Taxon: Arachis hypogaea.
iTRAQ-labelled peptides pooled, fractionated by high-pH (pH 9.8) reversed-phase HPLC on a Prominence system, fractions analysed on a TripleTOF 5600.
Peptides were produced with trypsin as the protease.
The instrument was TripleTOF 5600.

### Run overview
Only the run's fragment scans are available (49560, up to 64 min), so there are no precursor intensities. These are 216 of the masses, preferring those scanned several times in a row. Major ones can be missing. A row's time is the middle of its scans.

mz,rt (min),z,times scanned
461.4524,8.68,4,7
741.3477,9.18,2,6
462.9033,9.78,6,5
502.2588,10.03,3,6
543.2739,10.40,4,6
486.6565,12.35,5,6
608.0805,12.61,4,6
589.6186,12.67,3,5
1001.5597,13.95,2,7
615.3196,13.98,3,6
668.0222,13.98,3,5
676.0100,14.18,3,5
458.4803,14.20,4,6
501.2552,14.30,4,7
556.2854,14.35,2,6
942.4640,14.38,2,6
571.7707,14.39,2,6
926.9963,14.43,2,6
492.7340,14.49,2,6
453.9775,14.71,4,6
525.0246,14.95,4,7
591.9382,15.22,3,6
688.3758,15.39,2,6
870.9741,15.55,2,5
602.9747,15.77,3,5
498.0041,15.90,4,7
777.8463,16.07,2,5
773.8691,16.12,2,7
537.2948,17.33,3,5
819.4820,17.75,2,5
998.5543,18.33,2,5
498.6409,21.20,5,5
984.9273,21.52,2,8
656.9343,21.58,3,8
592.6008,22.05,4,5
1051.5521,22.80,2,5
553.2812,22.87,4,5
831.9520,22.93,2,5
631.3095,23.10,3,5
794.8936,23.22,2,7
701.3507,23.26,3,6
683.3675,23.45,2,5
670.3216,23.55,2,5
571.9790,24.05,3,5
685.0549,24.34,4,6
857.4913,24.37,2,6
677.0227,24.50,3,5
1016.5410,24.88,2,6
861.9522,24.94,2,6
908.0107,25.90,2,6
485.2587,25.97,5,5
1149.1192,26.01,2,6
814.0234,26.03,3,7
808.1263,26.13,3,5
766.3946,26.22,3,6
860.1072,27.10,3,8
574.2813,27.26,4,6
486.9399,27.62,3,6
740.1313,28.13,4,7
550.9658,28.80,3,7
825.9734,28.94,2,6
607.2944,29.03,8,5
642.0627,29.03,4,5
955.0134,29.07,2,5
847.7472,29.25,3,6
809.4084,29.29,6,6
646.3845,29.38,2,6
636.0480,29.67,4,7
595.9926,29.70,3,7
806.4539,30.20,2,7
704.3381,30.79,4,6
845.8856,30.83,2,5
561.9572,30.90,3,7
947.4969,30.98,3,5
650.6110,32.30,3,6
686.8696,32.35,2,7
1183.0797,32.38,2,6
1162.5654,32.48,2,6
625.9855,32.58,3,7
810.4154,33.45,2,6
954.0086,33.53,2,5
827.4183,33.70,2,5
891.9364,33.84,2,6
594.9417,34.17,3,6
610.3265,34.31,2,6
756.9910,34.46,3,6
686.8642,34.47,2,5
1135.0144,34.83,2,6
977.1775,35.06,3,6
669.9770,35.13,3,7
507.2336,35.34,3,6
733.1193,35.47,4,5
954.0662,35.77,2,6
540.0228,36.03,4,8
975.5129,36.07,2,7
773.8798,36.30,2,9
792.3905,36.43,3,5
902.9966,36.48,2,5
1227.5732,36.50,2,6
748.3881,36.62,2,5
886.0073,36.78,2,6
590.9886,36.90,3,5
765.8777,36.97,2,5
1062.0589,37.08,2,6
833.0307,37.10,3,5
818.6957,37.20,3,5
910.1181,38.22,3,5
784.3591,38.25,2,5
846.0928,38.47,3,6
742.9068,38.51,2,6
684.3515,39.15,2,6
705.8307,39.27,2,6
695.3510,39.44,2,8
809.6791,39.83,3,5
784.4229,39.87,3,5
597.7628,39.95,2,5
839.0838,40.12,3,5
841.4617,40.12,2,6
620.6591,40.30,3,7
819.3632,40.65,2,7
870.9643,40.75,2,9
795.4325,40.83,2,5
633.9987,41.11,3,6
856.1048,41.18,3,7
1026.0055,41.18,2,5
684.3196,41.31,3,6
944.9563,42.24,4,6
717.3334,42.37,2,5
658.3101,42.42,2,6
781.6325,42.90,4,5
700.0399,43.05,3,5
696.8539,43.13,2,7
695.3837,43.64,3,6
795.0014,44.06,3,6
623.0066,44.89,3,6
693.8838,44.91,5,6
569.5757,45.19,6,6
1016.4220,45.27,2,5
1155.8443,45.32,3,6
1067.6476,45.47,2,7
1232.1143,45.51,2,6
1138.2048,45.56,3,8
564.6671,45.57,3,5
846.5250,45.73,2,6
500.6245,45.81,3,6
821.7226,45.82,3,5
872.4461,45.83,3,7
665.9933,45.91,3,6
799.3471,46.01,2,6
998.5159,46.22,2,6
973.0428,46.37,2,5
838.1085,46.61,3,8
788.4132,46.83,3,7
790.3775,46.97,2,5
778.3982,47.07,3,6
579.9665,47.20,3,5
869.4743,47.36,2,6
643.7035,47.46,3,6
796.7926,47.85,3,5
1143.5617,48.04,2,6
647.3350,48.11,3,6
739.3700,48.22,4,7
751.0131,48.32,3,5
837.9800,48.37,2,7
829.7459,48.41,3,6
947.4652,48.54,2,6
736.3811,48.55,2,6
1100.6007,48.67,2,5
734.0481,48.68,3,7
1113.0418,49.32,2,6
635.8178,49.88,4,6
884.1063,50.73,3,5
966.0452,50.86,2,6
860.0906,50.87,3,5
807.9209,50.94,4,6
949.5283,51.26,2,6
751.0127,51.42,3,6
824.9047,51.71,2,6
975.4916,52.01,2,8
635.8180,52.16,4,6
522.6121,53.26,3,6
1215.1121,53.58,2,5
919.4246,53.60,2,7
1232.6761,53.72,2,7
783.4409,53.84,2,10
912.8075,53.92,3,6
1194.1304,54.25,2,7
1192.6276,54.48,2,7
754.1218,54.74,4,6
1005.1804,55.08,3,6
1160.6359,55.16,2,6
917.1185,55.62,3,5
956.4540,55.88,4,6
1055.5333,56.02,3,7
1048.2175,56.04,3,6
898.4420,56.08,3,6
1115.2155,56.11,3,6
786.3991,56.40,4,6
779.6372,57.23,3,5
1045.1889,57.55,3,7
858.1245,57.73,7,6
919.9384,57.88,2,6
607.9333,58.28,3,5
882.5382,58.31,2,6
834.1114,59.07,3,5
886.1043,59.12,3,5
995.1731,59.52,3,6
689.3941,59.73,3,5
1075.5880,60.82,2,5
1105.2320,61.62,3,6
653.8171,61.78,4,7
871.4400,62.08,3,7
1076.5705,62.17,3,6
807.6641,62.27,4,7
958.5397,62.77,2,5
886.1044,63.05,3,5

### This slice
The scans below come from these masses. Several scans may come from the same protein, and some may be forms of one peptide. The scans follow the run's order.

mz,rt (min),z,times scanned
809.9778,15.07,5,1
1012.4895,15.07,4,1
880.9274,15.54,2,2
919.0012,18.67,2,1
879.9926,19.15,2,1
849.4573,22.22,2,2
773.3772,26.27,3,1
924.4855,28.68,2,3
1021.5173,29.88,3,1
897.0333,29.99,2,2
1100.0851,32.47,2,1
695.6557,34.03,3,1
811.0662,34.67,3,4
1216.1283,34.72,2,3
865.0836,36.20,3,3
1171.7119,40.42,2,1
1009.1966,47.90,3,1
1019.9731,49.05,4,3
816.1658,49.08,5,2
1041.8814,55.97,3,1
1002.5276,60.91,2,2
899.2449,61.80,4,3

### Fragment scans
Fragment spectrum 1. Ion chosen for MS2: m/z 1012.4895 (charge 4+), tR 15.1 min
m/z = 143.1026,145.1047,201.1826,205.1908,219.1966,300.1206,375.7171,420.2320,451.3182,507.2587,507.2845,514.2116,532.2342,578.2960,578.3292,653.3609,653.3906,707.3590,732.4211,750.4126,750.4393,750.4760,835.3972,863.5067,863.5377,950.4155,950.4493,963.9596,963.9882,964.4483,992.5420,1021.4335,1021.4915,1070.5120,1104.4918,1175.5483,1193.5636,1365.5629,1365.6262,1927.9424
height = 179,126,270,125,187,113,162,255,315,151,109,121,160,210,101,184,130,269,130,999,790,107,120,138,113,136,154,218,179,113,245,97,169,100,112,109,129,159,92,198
Peak annotations: y1 +K(itraq8) 451.32; y3 +SD 653.39; y4 +P 750.44; y4^2 375.72; y5 +I 863.51; y6 +E 992.54; b1 +(itraq8)-D 420.23; b2 +S 507.28; b3 +A 578.30; b4 +E 707.36; b5 +Q 835.40; b6 +D 950.45; b7 +A 1021.49; b9 +TA 1193.56; b11 +GD 1365.63; b13^2 +K(itraq8)E 963.99; y4-H2O 732.42; b8-H2O 1104.49; b9-H2O 1175.55; internal PDS 300.12; internal PDSVD 514.21
Proposed peptides:
1. (itraq8)-DSAEQDATAGDK(itraq8)EPDSVDNASENVEIPSDK(itraq8) selected as M+1 (confidence 0.70)
2. (itraq8)-DSAEQDATAGDK(itraq8)EPDSVDN(deam)ASENVEIPSDK(itraq8) (confidence 0.15)
3. (itraq8)-DSAEQDATAGDK(itraq8)EPDSVDNASEN(deam)VEIPSDK(itraq8) (confidence 0.10)
The extra dalton could be deamidation or an isotope peak.

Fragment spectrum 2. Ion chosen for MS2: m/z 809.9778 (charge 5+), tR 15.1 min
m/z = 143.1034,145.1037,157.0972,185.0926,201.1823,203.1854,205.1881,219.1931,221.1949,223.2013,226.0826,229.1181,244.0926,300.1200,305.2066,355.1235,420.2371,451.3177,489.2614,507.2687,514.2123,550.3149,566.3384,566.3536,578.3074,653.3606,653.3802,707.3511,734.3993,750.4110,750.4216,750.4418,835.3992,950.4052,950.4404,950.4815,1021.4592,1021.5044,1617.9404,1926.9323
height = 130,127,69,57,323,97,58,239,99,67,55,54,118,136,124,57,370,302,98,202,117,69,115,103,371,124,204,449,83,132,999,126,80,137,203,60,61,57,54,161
Peak annotations: y1 +K(itraq8) 451.32; y2 +D 566.34; y3 +S 653.38; y4 +P 750.42; b1 +(itraq8)-D 420.24; b2 +S 507.27; b3 +A 578.31; b4 +E 707.35; b5 +Q 835.40; b6 +D 950.44; b7 +A 1021.46; b13 1926.93; b2-H2O 489.26; a3 550.31; internal PS-CO 157.10; internal PS 185.09; internal VE 229.12; internal QD 244.09; internal PDS 300.12; internal PDSVD 514.21; internal GDK(itraq8)E 734.40; cleaved tag 305.21
Proposed peptides:
1. (itraq8)-DSAEQDATAGDK(itraq8)EPDSVDNASENVEIPSDK(itraq8) (confidence 0.90)

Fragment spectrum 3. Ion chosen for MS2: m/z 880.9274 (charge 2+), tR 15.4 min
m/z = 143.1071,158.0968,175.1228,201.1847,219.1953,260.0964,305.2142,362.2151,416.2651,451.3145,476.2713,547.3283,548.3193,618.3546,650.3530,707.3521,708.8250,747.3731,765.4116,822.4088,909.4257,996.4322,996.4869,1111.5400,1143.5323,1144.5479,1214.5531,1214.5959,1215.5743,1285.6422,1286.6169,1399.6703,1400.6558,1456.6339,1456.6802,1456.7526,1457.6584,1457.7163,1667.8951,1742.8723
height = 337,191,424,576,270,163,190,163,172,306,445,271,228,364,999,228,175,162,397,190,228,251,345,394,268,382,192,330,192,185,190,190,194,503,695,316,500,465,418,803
Peak annotations: y1 +R 175.12; y4 +AAV 416.27; y6 +YA 650.35; y8 +GD 822.41; y9 +S 909.43; y11 +FS 1143.53; y12 +A 1214.60; y13 +A 1285.64; y14 +N 1399.67; b2 +(itraq8)-GN 476.27; b3 +A 547.33; b4 +A 618.35; b5 +F 765.41; b8 +SSG 996.49; b9 +D 1111.54; y1-NH3 158.10; y7-H2O 747.37; cleaved tag 305.21; y14 isotope 1400.66
Proposed peptides:
1. (itraq8)-GNAAFSSGDYAAAVR (confidence 0.99)

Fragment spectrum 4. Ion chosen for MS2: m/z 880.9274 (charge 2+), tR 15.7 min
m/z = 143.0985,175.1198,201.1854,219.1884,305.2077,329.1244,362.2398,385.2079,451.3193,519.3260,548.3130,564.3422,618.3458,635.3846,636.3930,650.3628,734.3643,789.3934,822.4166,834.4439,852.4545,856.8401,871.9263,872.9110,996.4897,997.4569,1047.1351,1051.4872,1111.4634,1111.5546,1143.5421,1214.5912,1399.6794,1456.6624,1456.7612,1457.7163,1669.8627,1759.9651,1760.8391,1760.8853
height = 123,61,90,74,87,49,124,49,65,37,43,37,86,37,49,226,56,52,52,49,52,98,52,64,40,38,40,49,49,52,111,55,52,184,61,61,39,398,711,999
Same precursor as scan 3 and at about the same time. Recurring here: scan 3's b8, b9, y1, y6, y8, y11, y12 and y14.
Peak annotations: y1 +R 175.12; y6 650.36; y8 +GD 822.42; y11 +FSS 1143.54; y12 +A 1214.59; y14 +NA 1399.68; b1 +(itraq8)-G 362.24; b4 +NAA 618.35; b6 +FS 852.45; b8 +SG 996.49; b9 +D 1111.55; b6-H2O 834.44; a3 519.33; p-H2O^2 871.93; p 1760.89
Proposed peptides:
1. (itraq8)-GNAAFSSGDYAAAVR (confidence 0.99)

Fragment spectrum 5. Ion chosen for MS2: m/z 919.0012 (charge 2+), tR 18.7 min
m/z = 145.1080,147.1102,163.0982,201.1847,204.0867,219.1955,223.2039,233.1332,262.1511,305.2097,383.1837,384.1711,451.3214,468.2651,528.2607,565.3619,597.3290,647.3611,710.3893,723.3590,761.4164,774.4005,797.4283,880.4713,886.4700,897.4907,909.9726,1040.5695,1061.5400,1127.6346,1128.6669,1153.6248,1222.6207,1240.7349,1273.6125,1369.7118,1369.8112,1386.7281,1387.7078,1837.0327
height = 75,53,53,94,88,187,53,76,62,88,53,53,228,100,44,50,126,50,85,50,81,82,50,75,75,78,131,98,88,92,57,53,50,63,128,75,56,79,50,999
Peak annotations: y1 +K(itraq8) 451.32; y6 1040.57; y7 +S 1127.63; y8 +L 1240.73; y9 +E 1369.81; b1 +(itraq8)-Y 468.27; b2 +E 597.33; b3 +L 710.39; b4 +S 797.43; b8 1273.61; b9 +I 1386.73; b9-NH3 1369.71; p 1837.03; cleaved tag 305.21
Proposed peptides:
1. (itraq8)-YELSQNAYIK(itraq8) (confidence 0.99)

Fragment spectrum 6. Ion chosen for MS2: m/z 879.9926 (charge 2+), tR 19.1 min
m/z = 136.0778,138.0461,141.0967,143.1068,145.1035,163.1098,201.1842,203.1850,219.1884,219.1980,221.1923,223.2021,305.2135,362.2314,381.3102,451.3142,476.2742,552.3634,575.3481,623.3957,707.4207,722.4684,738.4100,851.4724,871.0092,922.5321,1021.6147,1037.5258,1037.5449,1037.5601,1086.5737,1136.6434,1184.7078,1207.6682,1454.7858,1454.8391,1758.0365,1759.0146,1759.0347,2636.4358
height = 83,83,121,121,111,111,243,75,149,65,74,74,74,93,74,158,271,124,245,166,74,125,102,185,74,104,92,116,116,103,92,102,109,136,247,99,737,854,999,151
Peak annotations: y1 +K(itraq8) 451.31; y2 +T 552.36; y3 +A 623.40; y4 +V 722.47; y7 +LAD 1021.61; y8 +Y 1184.71; b1 +(itraq8)-G 362.23; b2 +N 476.27; b3 +V 575.35; b4 +Y 738.41; b5 +L 851.47; b6 +A 922.53; b7 +D 1037.56; b8 +V 1136.64; b9 +A 1207.67; p-H2O^2 871.01; p 1759.01; immonium Y 136.08; cleaved tag 305.21
Proposed peptides:
1. (itraq8)-GNVYLADVATK(itraq8) (confidence 0.99)

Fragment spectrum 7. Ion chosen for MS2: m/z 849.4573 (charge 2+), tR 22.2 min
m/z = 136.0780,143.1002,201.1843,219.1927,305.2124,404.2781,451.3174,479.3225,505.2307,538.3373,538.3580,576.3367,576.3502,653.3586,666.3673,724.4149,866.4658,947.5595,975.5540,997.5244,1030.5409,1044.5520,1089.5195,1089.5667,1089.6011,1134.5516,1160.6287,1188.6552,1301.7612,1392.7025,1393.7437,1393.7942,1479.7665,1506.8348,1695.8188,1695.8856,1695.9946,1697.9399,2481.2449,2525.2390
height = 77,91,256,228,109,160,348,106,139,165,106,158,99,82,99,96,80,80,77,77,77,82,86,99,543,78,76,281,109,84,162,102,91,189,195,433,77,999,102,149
Peak annotations: y1 +K(itraq8) 451.32; b1 +(itraq8)-V 404.28; b5 866.47; b6 +M 997.52; b7 +H 1134.55; p 1697.94; cleaved tag 305.21
Proposed peptides:
1. (itraq8)-VGEFEMHLK(itraq8) (confidence 0.90)

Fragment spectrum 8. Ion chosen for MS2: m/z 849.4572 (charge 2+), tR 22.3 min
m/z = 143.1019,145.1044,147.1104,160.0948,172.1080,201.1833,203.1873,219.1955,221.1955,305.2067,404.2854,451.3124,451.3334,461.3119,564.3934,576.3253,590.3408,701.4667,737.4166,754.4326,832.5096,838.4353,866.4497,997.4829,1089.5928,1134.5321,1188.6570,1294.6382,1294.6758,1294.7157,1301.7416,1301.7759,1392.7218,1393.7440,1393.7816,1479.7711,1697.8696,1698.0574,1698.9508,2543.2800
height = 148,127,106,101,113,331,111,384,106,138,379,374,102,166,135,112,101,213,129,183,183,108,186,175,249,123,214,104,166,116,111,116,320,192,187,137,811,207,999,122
The same precursor as scan 7 and at about the same time. Recurring here: that scan's b1, b5, b7 and y1.
Peak annotations: y1 +K(itraq8) 451.31; y2 +L 564.39; y3 +H 701.47; y4 +M 832.51; y8 1294.68; b1 +(itraq8)-V 404.29; b2 +G 461.31; b3 +E 590.34; b4 +F 737.42; b5 +E 866.45; b6 +M 997.48; b7 +H 1134.53; cleaved tag 305.21
Proposed peptides:
1. (itraq8)-VGEFEMHLK(itraq8) (confidence 0.99)

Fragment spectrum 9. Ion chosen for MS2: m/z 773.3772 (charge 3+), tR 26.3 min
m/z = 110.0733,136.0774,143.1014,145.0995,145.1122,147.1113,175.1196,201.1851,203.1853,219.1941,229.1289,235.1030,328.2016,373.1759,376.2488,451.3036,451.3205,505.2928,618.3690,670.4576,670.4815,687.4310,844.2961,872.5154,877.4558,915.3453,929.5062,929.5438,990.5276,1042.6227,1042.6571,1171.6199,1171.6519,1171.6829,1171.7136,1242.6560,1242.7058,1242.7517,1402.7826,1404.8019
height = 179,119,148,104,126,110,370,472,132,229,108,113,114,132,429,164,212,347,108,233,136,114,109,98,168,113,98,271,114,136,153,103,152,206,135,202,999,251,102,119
Peak annotations: y1 +K(itraq8) 451.32; y3 +HV 687.43; b7 844.30; b8 +A 915.35; a2 235.10; immonium H 110.07; immonium Y 136.08
Proposed peptides:
1. DFGEEHEAYNVVLQHVK(itraq8) (confidence 0.85)

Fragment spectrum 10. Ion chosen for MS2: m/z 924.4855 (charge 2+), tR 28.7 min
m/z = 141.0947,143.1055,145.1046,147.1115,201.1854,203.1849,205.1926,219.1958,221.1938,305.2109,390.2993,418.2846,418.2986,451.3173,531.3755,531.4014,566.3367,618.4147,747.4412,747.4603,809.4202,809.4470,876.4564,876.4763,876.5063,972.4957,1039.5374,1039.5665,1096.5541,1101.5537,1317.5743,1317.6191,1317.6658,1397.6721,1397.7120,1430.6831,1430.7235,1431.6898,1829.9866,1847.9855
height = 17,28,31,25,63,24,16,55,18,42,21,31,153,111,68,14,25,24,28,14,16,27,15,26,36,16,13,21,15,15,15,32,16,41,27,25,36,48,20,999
Peak annotations: y1 +K(itraq8) 451.32; y2 +D 566.34; y4 +GW 809.45; y5 +Y 972.50; y6 +E 1101.55; y8 +SE 1317.62; y9 +L 1430.72; b1 +(itraq8)-I 418.30; b2 +L 531.38; b3 +S 618.41; b4 +E 747.46; b5 +E 876.51; b6 +Y 1039.57; b7 +G 1096.55; b9 +WD 1397.67; a1 390.30; p 1847.99; cleaved tag 305.21
Proposed peptides:
1. (itraq8)-ILSEEYGWDK(itraq8) (confidence 0.99)

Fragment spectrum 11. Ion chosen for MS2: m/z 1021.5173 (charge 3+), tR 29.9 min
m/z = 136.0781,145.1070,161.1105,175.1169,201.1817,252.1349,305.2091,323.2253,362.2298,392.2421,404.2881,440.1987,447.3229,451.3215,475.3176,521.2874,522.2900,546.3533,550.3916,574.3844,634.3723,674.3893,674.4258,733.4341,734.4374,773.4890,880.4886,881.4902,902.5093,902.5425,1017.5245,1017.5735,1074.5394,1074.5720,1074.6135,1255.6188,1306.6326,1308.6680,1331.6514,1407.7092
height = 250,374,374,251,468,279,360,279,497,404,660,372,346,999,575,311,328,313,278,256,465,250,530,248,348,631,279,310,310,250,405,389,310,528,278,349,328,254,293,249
Peak annotations: y1 +K(itraq8) 451.32; y2 +V 550.39; y10 1255.62; b1 +(itraq8)-V 404.29; b2 +A 475.32; b3 +A 546.35; b4 +Q 674.43; b5 +V 773.49; b6 +E 902.51; b7 +D 1017.57; b8 +G 1074.57; b10 +PC(cam) 1331.65; a2 447.32; immonium Y 136.08; cleaved tag 305.21
Proposed peptides:
1. (itraq8)-VAAQVEDGPC(cam)VTYIGEGGSGNFVK(itraq8) (confidence 0.99)

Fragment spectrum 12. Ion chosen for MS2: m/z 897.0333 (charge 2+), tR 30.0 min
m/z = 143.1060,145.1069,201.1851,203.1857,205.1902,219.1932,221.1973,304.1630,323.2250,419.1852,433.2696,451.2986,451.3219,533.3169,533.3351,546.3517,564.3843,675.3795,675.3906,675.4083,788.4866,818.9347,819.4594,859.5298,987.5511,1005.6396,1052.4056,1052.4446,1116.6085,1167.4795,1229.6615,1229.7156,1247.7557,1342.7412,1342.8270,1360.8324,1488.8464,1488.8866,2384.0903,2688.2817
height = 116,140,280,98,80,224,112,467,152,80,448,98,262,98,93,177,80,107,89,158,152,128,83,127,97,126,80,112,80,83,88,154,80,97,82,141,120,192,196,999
Peak annotations: y1 +K(itraq8) 451.32; y2 +I 564.38; y6 1005.64; y8 +EI 1247.76; y9 +I 1360.83; b1 +(itraq8)-Q 433.27; b2 +I 546.35; b3 +E 675.39; b4 +I 788.49; b5 +A 859.53; b6 +Q 987.55; b7 +E 1116.61; b8 +L 1229.72; b9 +I 1342.83
Proposed peptides:
1. (itraq8)-QIEIAQELIK(itraq8) (confidence 0.99)

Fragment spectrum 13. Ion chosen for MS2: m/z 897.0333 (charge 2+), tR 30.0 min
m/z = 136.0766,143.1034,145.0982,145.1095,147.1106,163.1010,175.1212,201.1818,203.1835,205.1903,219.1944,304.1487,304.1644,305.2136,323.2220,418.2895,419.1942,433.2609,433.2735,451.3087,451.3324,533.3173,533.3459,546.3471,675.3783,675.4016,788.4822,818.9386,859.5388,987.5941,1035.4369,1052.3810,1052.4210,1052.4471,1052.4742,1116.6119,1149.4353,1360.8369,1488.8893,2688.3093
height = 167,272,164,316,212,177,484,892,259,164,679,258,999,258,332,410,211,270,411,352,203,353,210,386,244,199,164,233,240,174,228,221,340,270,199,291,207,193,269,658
The same precursor as scan 12 and at about the same time. Shared peaks include scan 12's b1, b2, b3, b4, b5, b7 and y9.
Peak annotations: y1 +K(itraq8) 451.31; y9 1360.84; b1 +(itraq8)-Q 433.27; b2 +I 546.35; b3 +E 675.40; b4 +I 788.48; b5 +A 859.54; b6 +Q 987.59; b7 +E 1116.61; cleaved tag 305.21
Proposed peptides:
1. (itraq8)-QIEIAQELIK(itraq8) (confidence 0.99)

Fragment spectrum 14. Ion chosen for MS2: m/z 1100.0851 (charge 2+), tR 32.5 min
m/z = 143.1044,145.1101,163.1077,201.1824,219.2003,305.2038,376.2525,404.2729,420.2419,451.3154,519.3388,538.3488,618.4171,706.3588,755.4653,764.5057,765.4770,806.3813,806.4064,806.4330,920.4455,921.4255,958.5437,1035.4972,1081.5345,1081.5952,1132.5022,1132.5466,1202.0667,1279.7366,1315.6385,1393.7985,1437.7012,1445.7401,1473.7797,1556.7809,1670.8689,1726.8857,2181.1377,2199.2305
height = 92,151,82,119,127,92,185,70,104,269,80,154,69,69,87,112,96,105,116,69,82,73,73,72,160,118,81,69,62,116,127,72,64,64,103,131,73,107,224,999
Peak annotations: y1 +K(itraq8) 451.32; y4 +VTI 764.51; y9 1279.74; y10 +N 1393.80; b1 +(itraq8)-A 376.25; b4 +WED 806.41; b5 +N 920.45; b7 +PD 1132.50
Proposed peptides:
1. (itraq8)-AWEDNPDVGFVTIK(itraq8) (confidence 0.90)

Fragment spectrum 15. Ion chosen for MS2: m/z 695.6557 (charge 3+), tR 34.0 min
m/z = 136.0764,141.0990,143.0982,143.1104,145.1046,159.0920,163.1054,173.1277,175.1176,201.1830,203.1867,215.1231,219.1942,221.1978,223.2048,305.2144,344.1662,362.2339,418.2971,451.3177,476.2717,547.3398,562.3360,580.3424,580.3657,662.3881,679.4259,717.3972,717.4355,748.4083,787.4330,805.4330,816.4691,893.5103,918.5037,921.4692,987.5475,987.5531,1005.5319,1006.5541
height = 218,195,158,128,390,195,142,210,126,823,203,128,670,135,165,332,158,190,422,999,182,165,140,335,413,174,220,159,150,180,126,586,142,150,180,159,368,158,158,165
Peak annotations: y1 +R 175.12; y4 +MIG 476.27; y6 +IQ 717.40; y7 +V 816.47; b1 +(itraq8)-G 362.23; cleaved tag 305.21
Proposed peptides:
1. (itraq8)-GMGMESDQEVIQMIGR (confidence 0.90)

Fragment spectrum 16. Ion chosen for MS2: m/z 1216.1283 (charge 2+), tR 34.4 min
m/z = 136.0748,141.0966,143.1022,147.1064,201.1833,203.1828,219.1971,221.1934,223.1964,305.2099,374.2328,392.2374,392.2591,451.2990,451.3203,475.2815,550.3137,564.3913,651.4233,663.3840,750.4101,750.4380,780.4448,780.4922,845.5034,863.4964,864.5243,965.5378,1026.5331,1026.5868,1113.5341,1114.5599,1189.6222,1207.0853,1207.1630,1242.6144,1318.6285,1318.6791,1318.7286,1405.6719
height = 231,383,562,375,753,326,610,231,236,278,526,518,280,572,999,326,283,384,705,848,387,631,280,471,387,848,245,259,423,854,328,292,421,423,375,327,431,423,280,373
Peak annotations: y1 +K(itraq8) 451.32; y2 +L 564.39; y3 +S 651.42; y4 +E 780.49; y7 +MSD 1113.53; y8 +E 1242.61; y9 +Y 1405.67; b1 +(itraq8)-S 392.24; b3 +TG 550.31; b4 +I 663.38; b5 +S 750.44; b6 +L 863.50; b7 +Y 1026.59; b8 +Y 1189.62; b9 +E 1318.68; y6-NH3 965.54; b2-H2O 475.28; b6-H2O 845.50; p-H2O^2 1207.16; immonium Y 136.07; cleaved tag 305.21
Proposed peptides:
1. (itraq8)-STGISLYYEMSDESLK(itraq8) (confidence 0.99)

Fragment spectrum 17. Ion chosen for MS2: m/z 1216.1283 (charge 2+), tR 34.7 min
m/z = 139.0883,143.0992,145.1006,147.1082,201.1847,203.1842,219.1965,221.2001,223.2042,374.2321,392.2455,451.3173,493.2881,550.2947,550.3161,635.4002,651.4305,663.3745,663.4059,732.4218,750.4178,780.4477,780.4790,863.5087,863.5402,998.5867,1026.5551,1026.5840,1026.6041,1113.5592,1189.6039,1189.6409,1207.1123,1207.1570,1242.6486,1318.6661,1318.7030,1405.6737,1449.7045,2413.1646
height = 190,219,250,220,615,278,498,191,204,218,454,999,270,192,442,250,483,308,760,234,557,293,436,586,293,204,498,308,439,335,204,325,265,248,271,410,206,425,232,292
The same precursor as scan 16 and at about the same time. Shared peaks include that scan's b7, b8, b9, y1, y3, y4, y7 and y9.
Peak annotations: y1 +K(itraq8) 451.32; y3 +SL 651.43; y4 +E 780.48; y7 +MSD 1113.56; y8 +E 1242.65; y9 +Y 1405.67; b1 +(itraq8)-S 392.25; b2 +T 493.29; b3 +G 550.32; b4 +I 663.41; b5 +S 750.42; b6 +L 863.51; b7 +Y 1026.58; b8 +Y 1189.64; b9 +E 1318.67; b10 +M 1449.70; b5-H2O 732.42; a4 635.40; a7 998.59; p-H2O^2 1207.11
Proposed peptides:
1. (itraq8)-STGISLYYEMSDESLK(itraq8) (confidence 0.99)

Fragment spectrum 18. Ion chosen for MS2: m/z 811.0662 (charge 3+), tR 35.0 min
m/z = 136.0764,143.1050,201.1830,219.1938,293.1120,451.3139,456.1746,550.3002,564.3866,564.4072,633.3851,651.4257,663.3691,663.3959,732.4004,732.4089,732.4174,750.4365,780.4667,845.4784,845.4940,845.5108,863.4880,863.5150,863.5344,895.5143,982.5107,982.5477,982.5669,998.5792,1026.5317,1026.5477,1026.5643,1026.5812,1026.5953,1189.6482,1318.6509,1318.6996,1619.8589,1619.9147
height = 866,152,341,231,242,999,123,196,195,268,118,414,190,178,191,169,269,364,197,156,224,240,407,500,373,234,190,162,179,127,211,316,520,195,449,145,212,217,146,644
The same neutral mass as scan 16, at another charge. Recurring here: that scan's b4, b5, b6, b7, b8, b9, y1 and y3.
Peak annotations: y1 +K(itraq8) 451.31; y2 +L 564.41; y3 +S 651.43; y4 +E 780.47; y5 +D 895.51; y6 +S 982.55; b3 +(itraq8)-STG 550.30; b4 +I 663.40; b5 +S 750.44; b6 +L 863.52; b7 +Y 1026.58; b8 +Y 1189.65; b9 +E 1318.70; b5-H2O 732.42; b6-H2O 845.51; a7 998.58; internal YE 293.11; internal YYE 456.17; immonium Y 136.08
Proposed peptides:
1. (itraq8)-STGISLYYEMSDESLK(itraq8) (confidence 0.99)

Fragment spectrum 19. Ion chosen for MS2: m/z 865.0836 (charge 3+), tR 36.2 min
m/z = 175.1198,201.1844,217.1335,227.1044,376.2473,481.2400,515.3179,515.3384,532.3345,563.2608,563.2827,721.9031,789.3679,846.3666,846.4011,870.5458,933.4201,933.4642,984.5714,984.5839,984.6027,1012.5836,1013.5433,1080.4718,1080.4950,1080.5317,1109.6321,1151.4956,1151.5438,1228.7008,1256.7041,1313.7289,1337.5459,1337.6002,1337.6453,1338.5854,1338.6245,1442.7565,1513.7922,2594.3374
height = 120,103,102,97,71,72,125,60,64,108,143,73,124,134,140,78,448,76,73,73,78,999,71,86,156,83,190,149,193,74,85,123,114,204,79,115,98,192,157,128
Peak annotations: y1 +R 175.12; y4 +MWA 563.28; y6 +PE 789.37; y7 +G 846.40; y8 +S 933.42; y9 +F 1080.50; y10 +A 1151.54; y12 +GE 1337.60; b1 +(itraq8)-A 376.25; b2 +R 532.33; b7 1012.58; b8 +P 1109.63; b9 +F 1256.70; b10 +G 1313.73; b11 +E 1442.76; b11^2 721.90; b12 +A 1513.79; b2-NH3 515.32; a7 984.58; a9 1228.70; internal PE 227.10; internal PPTAN 481.24; y12 isotope 1338.59; y12 isotope 1338.62
Proposed peptides:
1. (itraq8)-ARPPTANPFGEAFSGPEMWAR (confidence 0.99)

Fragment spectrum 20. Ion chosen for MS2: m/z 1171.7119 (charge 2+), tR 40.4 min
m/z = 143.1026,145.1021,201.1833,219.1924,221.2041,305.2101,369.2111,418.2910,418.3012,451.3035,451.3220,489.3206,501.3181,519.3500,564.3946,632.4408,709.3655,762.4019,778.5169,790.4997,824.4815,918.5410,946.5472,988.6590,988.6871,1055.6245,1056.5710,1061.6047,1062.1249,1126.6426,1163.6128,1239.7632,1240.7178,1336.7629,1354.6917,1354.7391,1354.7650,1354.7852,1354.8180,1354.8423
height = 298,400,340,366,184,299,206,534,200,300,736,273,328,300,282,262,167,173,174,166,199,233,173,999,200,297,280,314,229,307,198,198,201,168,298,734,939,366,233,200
Peak annotations: y1 +K(itraq8) 451.32; y2 +I 564.39; y4 +TL 778.52; y6 +PL 988.66; b1 +(itraq8)-L 418.30; b2 +T 519.35; b3 +I 632.44; b5 +GT 790.50; b6 +Q 918.54; b7 +H 1055.62; b8 +A 1126.64; b9 +L 1239.76; b10 +D 1354.77; b15^2 946.55; b2-H2O 501.32; b10-H2O 1336.76; b13-H2O^2 824.48; cleaved tag 305.21
Proposed peptides:
1. (itraq8)-LTIGTQHALDPLTLIK(itraq8) (confidence 0.99)

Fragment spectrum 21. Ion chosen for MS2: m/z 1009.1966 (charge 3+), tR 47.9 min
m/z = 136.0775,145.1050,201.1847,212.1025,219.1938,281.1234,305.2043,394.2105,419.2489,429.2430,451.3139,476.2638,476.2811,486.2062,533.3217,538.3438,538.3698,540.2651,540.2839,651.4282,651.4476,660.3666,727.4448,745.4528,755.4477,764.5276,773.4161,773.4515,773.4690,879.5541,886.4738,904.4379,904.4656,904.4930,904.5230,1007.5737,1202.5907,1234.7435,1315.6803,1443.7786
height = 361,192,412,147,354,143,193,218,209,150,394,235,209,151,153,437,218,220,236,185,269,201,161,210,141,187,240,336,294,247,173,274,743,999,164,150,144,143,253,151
Peak annotations: y1 +K(itraq8) 451.31; y2 +S 538.34; y3 +L 651.43; y4 +I 764.53; y5 +D 879.55; y6 +Q 1007.57; y8 +NI 1234.74; b1 +(itraq8)-N 419.25; b2 +G 476.28; b4 +PS 660.37; b5 +L 773.45; b6 +M 904.49; b10 1202.59; b11 +L 1315.68; b12 +Q 1443.78; b5-H2O 755.45; b6-H2O 886.47; a5 745.45; internal PGG 212.10; internal DILS 429.24; internal PGGSLQ 540.28; immonium Y 136.08
Proposed peptides:
1. (itraq8)-NGPSLMPGGSLQAYNNIQDILSK(itraq8) (confidence 0.99)

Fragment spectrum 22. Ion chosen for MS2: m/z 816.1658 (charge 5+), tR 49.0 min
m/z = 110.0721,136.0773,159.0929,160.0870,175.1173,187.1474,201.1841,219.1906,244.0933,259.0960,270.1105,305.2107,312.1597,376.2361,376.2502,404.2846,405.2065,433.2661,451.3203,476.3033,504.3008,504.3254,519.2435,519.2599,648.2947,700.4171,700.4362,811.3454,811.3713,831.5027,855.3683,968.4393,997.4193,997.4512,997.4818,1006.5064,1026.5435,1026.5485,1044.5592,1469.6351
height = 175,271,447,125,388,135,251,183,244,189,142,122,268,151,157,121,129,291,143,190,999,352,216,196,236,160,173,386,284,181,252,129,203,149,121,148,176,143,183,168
Peak annotations: y1 +R 175.12; y3 +TE 405.21; y4 +N 519.26; y5 +E 648.29; y6 +Y 811.35; y7 +W 997.45; y12 1469.64; b1 +(itraq8)-A 376.25; b2 +G 433.27; b3 +A 504.30; b5 +PV 700.44; b8 +DQT 1044.56; b17^2 1006.51; b8-H2O 1026.55; b17-H2O^2 997.48; a3 476.30; internal DQ 244.09; internal PGD 270.11; internal PVD 312.16; immonium H 110.07; immonium Y 136.08; immonium W 159.09; cleaved tag 305.21
Proposed peptides:
1. (itraq8)-AGAPVDQTIAALSDHMEPGDTIIDGGNEWYENTER (confidence 0.90)

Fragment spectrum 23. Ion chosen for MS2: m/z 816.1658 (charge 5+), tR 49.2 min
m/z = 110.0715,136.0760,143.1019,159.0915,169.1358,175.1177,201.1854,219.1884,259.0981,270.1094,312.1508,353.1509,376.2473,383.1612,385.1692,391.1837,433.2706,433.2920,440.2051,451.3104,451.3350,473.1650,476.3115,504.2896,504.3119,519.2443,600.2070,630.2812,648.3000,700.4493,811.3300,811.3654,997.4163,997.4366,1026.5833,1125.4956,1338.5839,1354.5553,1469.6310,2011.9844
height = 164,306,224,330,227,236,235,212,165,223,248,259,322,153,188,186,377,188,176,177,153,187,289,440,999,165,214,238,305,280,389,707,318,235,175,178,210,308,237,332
The same precursor as scan 22 and at about the same time. Recurring here: that scan's b1, b2, b3, b5, y1, y5, y7 and y12.
Peak annotations: y1 +R 175.12; y4 +NTE 519.24; y5 +E 648.30; y6 +Y 811.37; y7 +W 997.44; y11 1354.56; y12 +D 1469.63; b1 +(itraq8)-A 376.25; b2 +G 433.27; b3 +A 504.31; b5 +PV 700.45; b17 2011.98; y5-H2O 630.28; b8-H2O 1026.58; a3 476.31; internal PGD 270.11; internal PVD 312.15; immonium H 110.07; immonium Y 136.08; immonium W 159.09
Proposed peptides:
1. (itraq8)-AGAPVDQTIAALSDHMEPGDTIIDGGNEWYENTER (confidence 0.90)

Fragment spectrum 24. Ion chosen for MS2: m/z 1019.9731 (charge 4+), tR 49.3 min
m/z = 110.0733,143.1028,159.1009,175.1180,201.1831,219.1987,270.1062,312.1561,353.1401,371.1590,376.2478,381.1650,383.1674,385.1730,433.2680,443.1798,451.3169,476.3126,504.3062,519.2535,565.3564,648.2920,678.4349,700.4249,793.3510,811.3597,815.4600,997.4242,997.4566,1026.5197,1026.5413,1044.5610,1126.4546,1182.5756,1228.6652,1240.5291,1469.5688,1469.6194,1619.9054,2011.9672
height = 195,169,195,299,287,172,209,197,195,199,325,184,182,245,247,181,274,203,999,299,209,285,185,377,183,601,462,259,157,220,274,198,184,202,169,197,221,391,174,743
The same neutral mass as scan 22, at another charge and at about the same time. Shared peaks include that scan's b2, b3, b5, b8, y1, y4, y5 and y6.
Peak annotations: y1 +R 175.12; y4 +NTE 519.25; y5 +E 648.29; y6 +Y 811.36; y7 +W 997.42; y8 +E 1126.45; y9 +N 1240.53; y12 +DGG 1469.57; b1 +(itraq8)-A 376.25; b2 +G 433.27; b3 +A 504.31; b5 +PV 700.42; b6 +D 815.46; b8 +QT 1044.56; b10 +IA 1228.67; b17 2011.97; y6-H2O 793.35; b8-H2O 1026.54; b17-H2O^2 997.46; b21-H2O^2 1182.58; a3 476.31; internal PGD 270.11; internal PVD 312.16; internal PGDT 371.16; immonium H 110.07
Proposed peptides:
1. (itraq8)-AGAPVDQTIAALSDHMEPGDTIIDGGNEWYENTER (confidence 0.90)

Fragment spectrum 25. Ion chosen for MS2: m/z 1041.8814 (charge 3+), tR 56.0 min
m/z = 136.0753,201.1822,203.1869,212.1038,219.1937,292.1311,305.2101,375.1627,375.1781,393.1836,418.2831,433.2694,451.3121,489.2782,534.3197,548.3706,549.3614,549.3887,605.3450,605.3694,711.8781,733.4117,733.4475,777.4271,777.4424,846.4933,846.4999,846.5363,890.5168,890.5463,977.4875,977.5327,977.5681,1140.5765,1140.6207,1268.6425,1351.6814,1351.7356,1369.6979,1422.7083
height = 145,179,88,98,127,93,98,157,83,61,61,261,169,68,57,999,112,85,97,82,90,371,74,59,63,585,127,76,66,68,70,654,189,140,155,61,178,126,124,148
Peak annotations: y1 +K(itraq8) 451.31; y2 +P 548.37; y4 +ND 777.44; y5 +L 890.52; b1 +(itraq8)-Q 433.27; b2 +T 534.32; b3 +A 605.35; b4 +Q 733.41; b5 +L 846.50; b6 +M 977.53; b7 +Y 1140.62; b8 +Q 1268.64; b9 +T 1369.70; y11-NH3^2 777.43; b9-H2O 1351.68; b10-H2O 1422.71; internal YQ 292.13; immonium Y 136.08; cleaved tag 305.21
Proposed peptides:
1. (itraq8)-QTAQLMYQTALFESGFLLNDPK(itraq8) (confidence 0.99)

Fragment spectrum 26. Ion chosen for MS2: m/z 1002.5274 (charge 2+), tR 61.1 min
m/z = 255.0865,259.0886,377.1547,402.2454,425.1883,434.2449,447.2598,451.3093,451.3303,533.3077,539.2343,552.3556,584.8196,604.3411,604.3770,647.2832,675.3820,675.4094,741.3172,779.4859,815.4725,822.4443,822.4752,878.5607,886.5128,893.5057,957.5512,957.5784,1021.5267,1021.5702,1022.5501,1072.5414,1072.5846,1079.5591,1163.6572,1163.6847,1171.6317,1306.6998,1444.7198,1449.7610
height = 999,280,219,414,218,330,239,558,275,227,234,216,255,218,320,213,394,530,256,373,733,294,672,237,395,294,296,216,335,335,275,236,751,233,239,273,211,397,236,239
Peak annotations: nothing assigned
Proposed peptides: unidentified

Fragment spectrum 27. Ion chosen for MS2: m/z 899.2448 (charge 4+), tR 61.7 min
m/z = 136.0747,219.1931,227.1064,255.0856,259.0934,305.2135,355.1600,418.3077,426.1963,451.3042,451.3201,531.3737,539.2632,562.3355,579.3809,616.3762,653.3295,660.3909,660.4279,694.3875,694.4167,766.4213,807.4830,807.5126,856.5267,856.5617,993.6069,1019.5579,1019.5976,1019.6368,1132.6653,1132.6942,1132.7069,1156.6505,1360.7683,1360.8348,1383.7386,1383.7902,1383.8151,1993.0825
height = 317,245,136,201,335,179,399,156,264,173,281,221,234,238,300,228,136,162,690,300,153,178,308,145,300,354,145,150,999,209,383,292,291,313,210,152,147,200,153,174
Peak annotations: y1 +K(itraq8) 451.32; y2 +Q 579.38; y3 +N(deam) 694.42; y4 +L 807.48; y6 +SV 993.61; y7 +Y 1156.65; y10 +GGI 1383.79; y16 1993.08; b1 +(itraq8)-L 418.31; b2 +L 531.37; b3 +E 660.43; b5 +PV 856.56; b6 +Y 1019.60; b7 +L 1132.69; b9 +VE 1360.83; y2-NH3 562.34; y22-H2O^2 1360.77; internal EP 227.11; internal PEQ 355.16; internal QAPE 426.20; immonium Y 136.07; cleaved tag 305.21
Proposed peptides:
1. (itraq8)-LLEPVYLVEIQAPEQALGGIYSVLN(deam)QK(itraq8) (confidence 0.98)

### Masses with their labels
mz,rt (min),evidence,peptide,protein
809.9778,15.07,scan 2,(itraq8)-DSAEQDATAGDK(itraq8)EPDSVDNASENVEIPSDK(itraq8),K Homology domain-containing protein (A0A445D6N7)
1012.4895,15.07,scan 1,(itraq8)-DSAEQDATAGDK(itraq8)EPDSVDNASENVEIPSDK(itraq8) selected as M+1 (uncertain),K Homology domain-containing protein (A0A445D6N7)
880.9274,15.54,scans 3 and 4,(itraq8)-GNAAFSSGDYAAAVR,STI1 domain-containing protein (A0A445D9P5)
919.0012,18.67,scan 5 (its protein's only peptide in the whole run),(itraq8)-YELSQNAYIK(itraq8),MPN domain-containing protein (A0A445C2Z7) (rests on one peptide)
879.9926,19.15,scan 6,(itraq8)-GNVYLADVATK(itraq8),Mitochondrial outer membrane protein porin (A0A445D9G4)
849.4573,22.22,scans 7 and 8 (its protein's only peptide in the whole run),(itraq8)-VGEFEMHLK(itraq8),Lipoyl-binding domain-containing protein (A0A444X1X5) (rests on one peptide)
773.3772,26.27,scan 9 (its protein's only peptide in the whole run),DFGEEHEAYNVVLQHVK(itraq8),40S ribosomal protein S12 (A0A444XBV0) (rests on one peptide)
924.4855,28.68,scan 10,(itraq8)-ILSEEYGWDK(itraq8),Tr-type G domain-containing protein (A0A444Y212)
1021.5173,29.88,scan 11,(itraq8)-VAAQVEDGPC(cam)VTYIGEGGSGNFVK(itraq8),"6-phosphogluconate dehydrogenase, decarboxylating (A0A445DIG0)"
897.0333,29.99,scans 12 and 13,(itraq8)-QIEIAQELIK(itraq8),K Homology domain-containing protein (A0A445D6N7)
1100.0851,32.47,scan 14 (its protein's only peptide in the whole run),(itraq8)-AWEDNPDVGFVTIK(itraq8),3-hydroxyisobutyryl-CoA hydrolase (A0A445ADG7) (rests on one peptide)
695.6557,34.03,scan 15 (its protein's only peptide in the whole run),(itraq8)-GMGMESDQEVIQMIGR,DNA-directed RNA polymerase subunit beta (A0A445DX73) (rests on one peptide)
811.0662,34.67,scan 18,(itraq8)-STGISLYYEMSDESLK(itraq8),a variant or close relative of Tr-type G domain-containing protein (A0A444Y212)
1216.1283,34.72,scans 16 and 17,(itraq8)-STGISLYYEMSDESLK(itraq8),a variant or close relative of Tr-type G domain-containing protein (A0A444Y212)
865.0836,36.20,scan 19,(itraq8)-ARPPTANPFGEAFSGPEMWAR,a variant or close relative of STI1 domain-containing protein (A0A445D9P5)
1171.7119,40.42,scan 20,(itraq8)-LTIGTQHALDPLTLIK(itraq8),Mitochondrial outer membrane protein porin (A0A445D9G4)
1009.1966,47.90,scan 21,(itraq8)-NGPSLMPGGSLQAYNNIQDILSK(itraq8),"6-phosphogluconate dehydrogenase, decarboxylating (A0A445DIG0)"
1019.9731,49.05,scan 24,(itraq8)-AGAPVDQTIAALSDHMEPGDTIIDGGNEWYENTER,"6-phosphogluconate dehydrogenase, decarboxylating (A0A445DIG0)"
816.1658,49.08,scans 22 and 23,(itraq8)-AGAPVDQTIAALSDHMEPGDTIIDGGNEWYENTER,"6-phosphogluconate dehydrogenase, decarboxylating (A0A445DIG0)"
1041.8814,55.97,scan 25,(itraq8)-QTAQLMYQTALFESGFLLNDPK(itraq8),Endoplasmin homolog (A0A445CCH7)
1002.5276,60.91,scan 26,no label,-
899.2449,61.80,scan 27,(itraq8)-LLEPVYLVEIQAPEQALGGIYSVLN(deam)QK(itraq8),Tr-type G domain-containing protein (A0A444Y212)

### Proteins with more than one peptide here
- Scans 1, 2, 12 and 13: 2 peptides of K Homology domain-containing protein (Ahy_A05g024797, A0A445D6N7). These scans cover residues 155-184 and 356-365 of its 818 residues.
- Scans 3, 4 and 19: 2 peptides of STI1 domain-containing protein (Ahy_A05g025844, A0A445D9P5) or of its close relatives.
- Scans 6 and 20: 2 peptides of Mitochondrial outer membrane protein porin (Ahy_A05g025777, A0A445D9G4). These scans cover residues 49-59 and 213-228 of its 276 residues.
- Scans 10, 16, 17, 18 and 27: 3 peptides of Tr-type G domain-containing protein (Ahy_B08g091358, A0A444Y212) or of its close relatives.
- Scans 11, 21, 22, 23 and 24: 3 peptides of 6-phosphogluconate dehydrogenase, decarboxylating (Ahy_A04g020728, A0A445DIG0). These scans cover residues 83-117 and 143-189 of its 497 residues.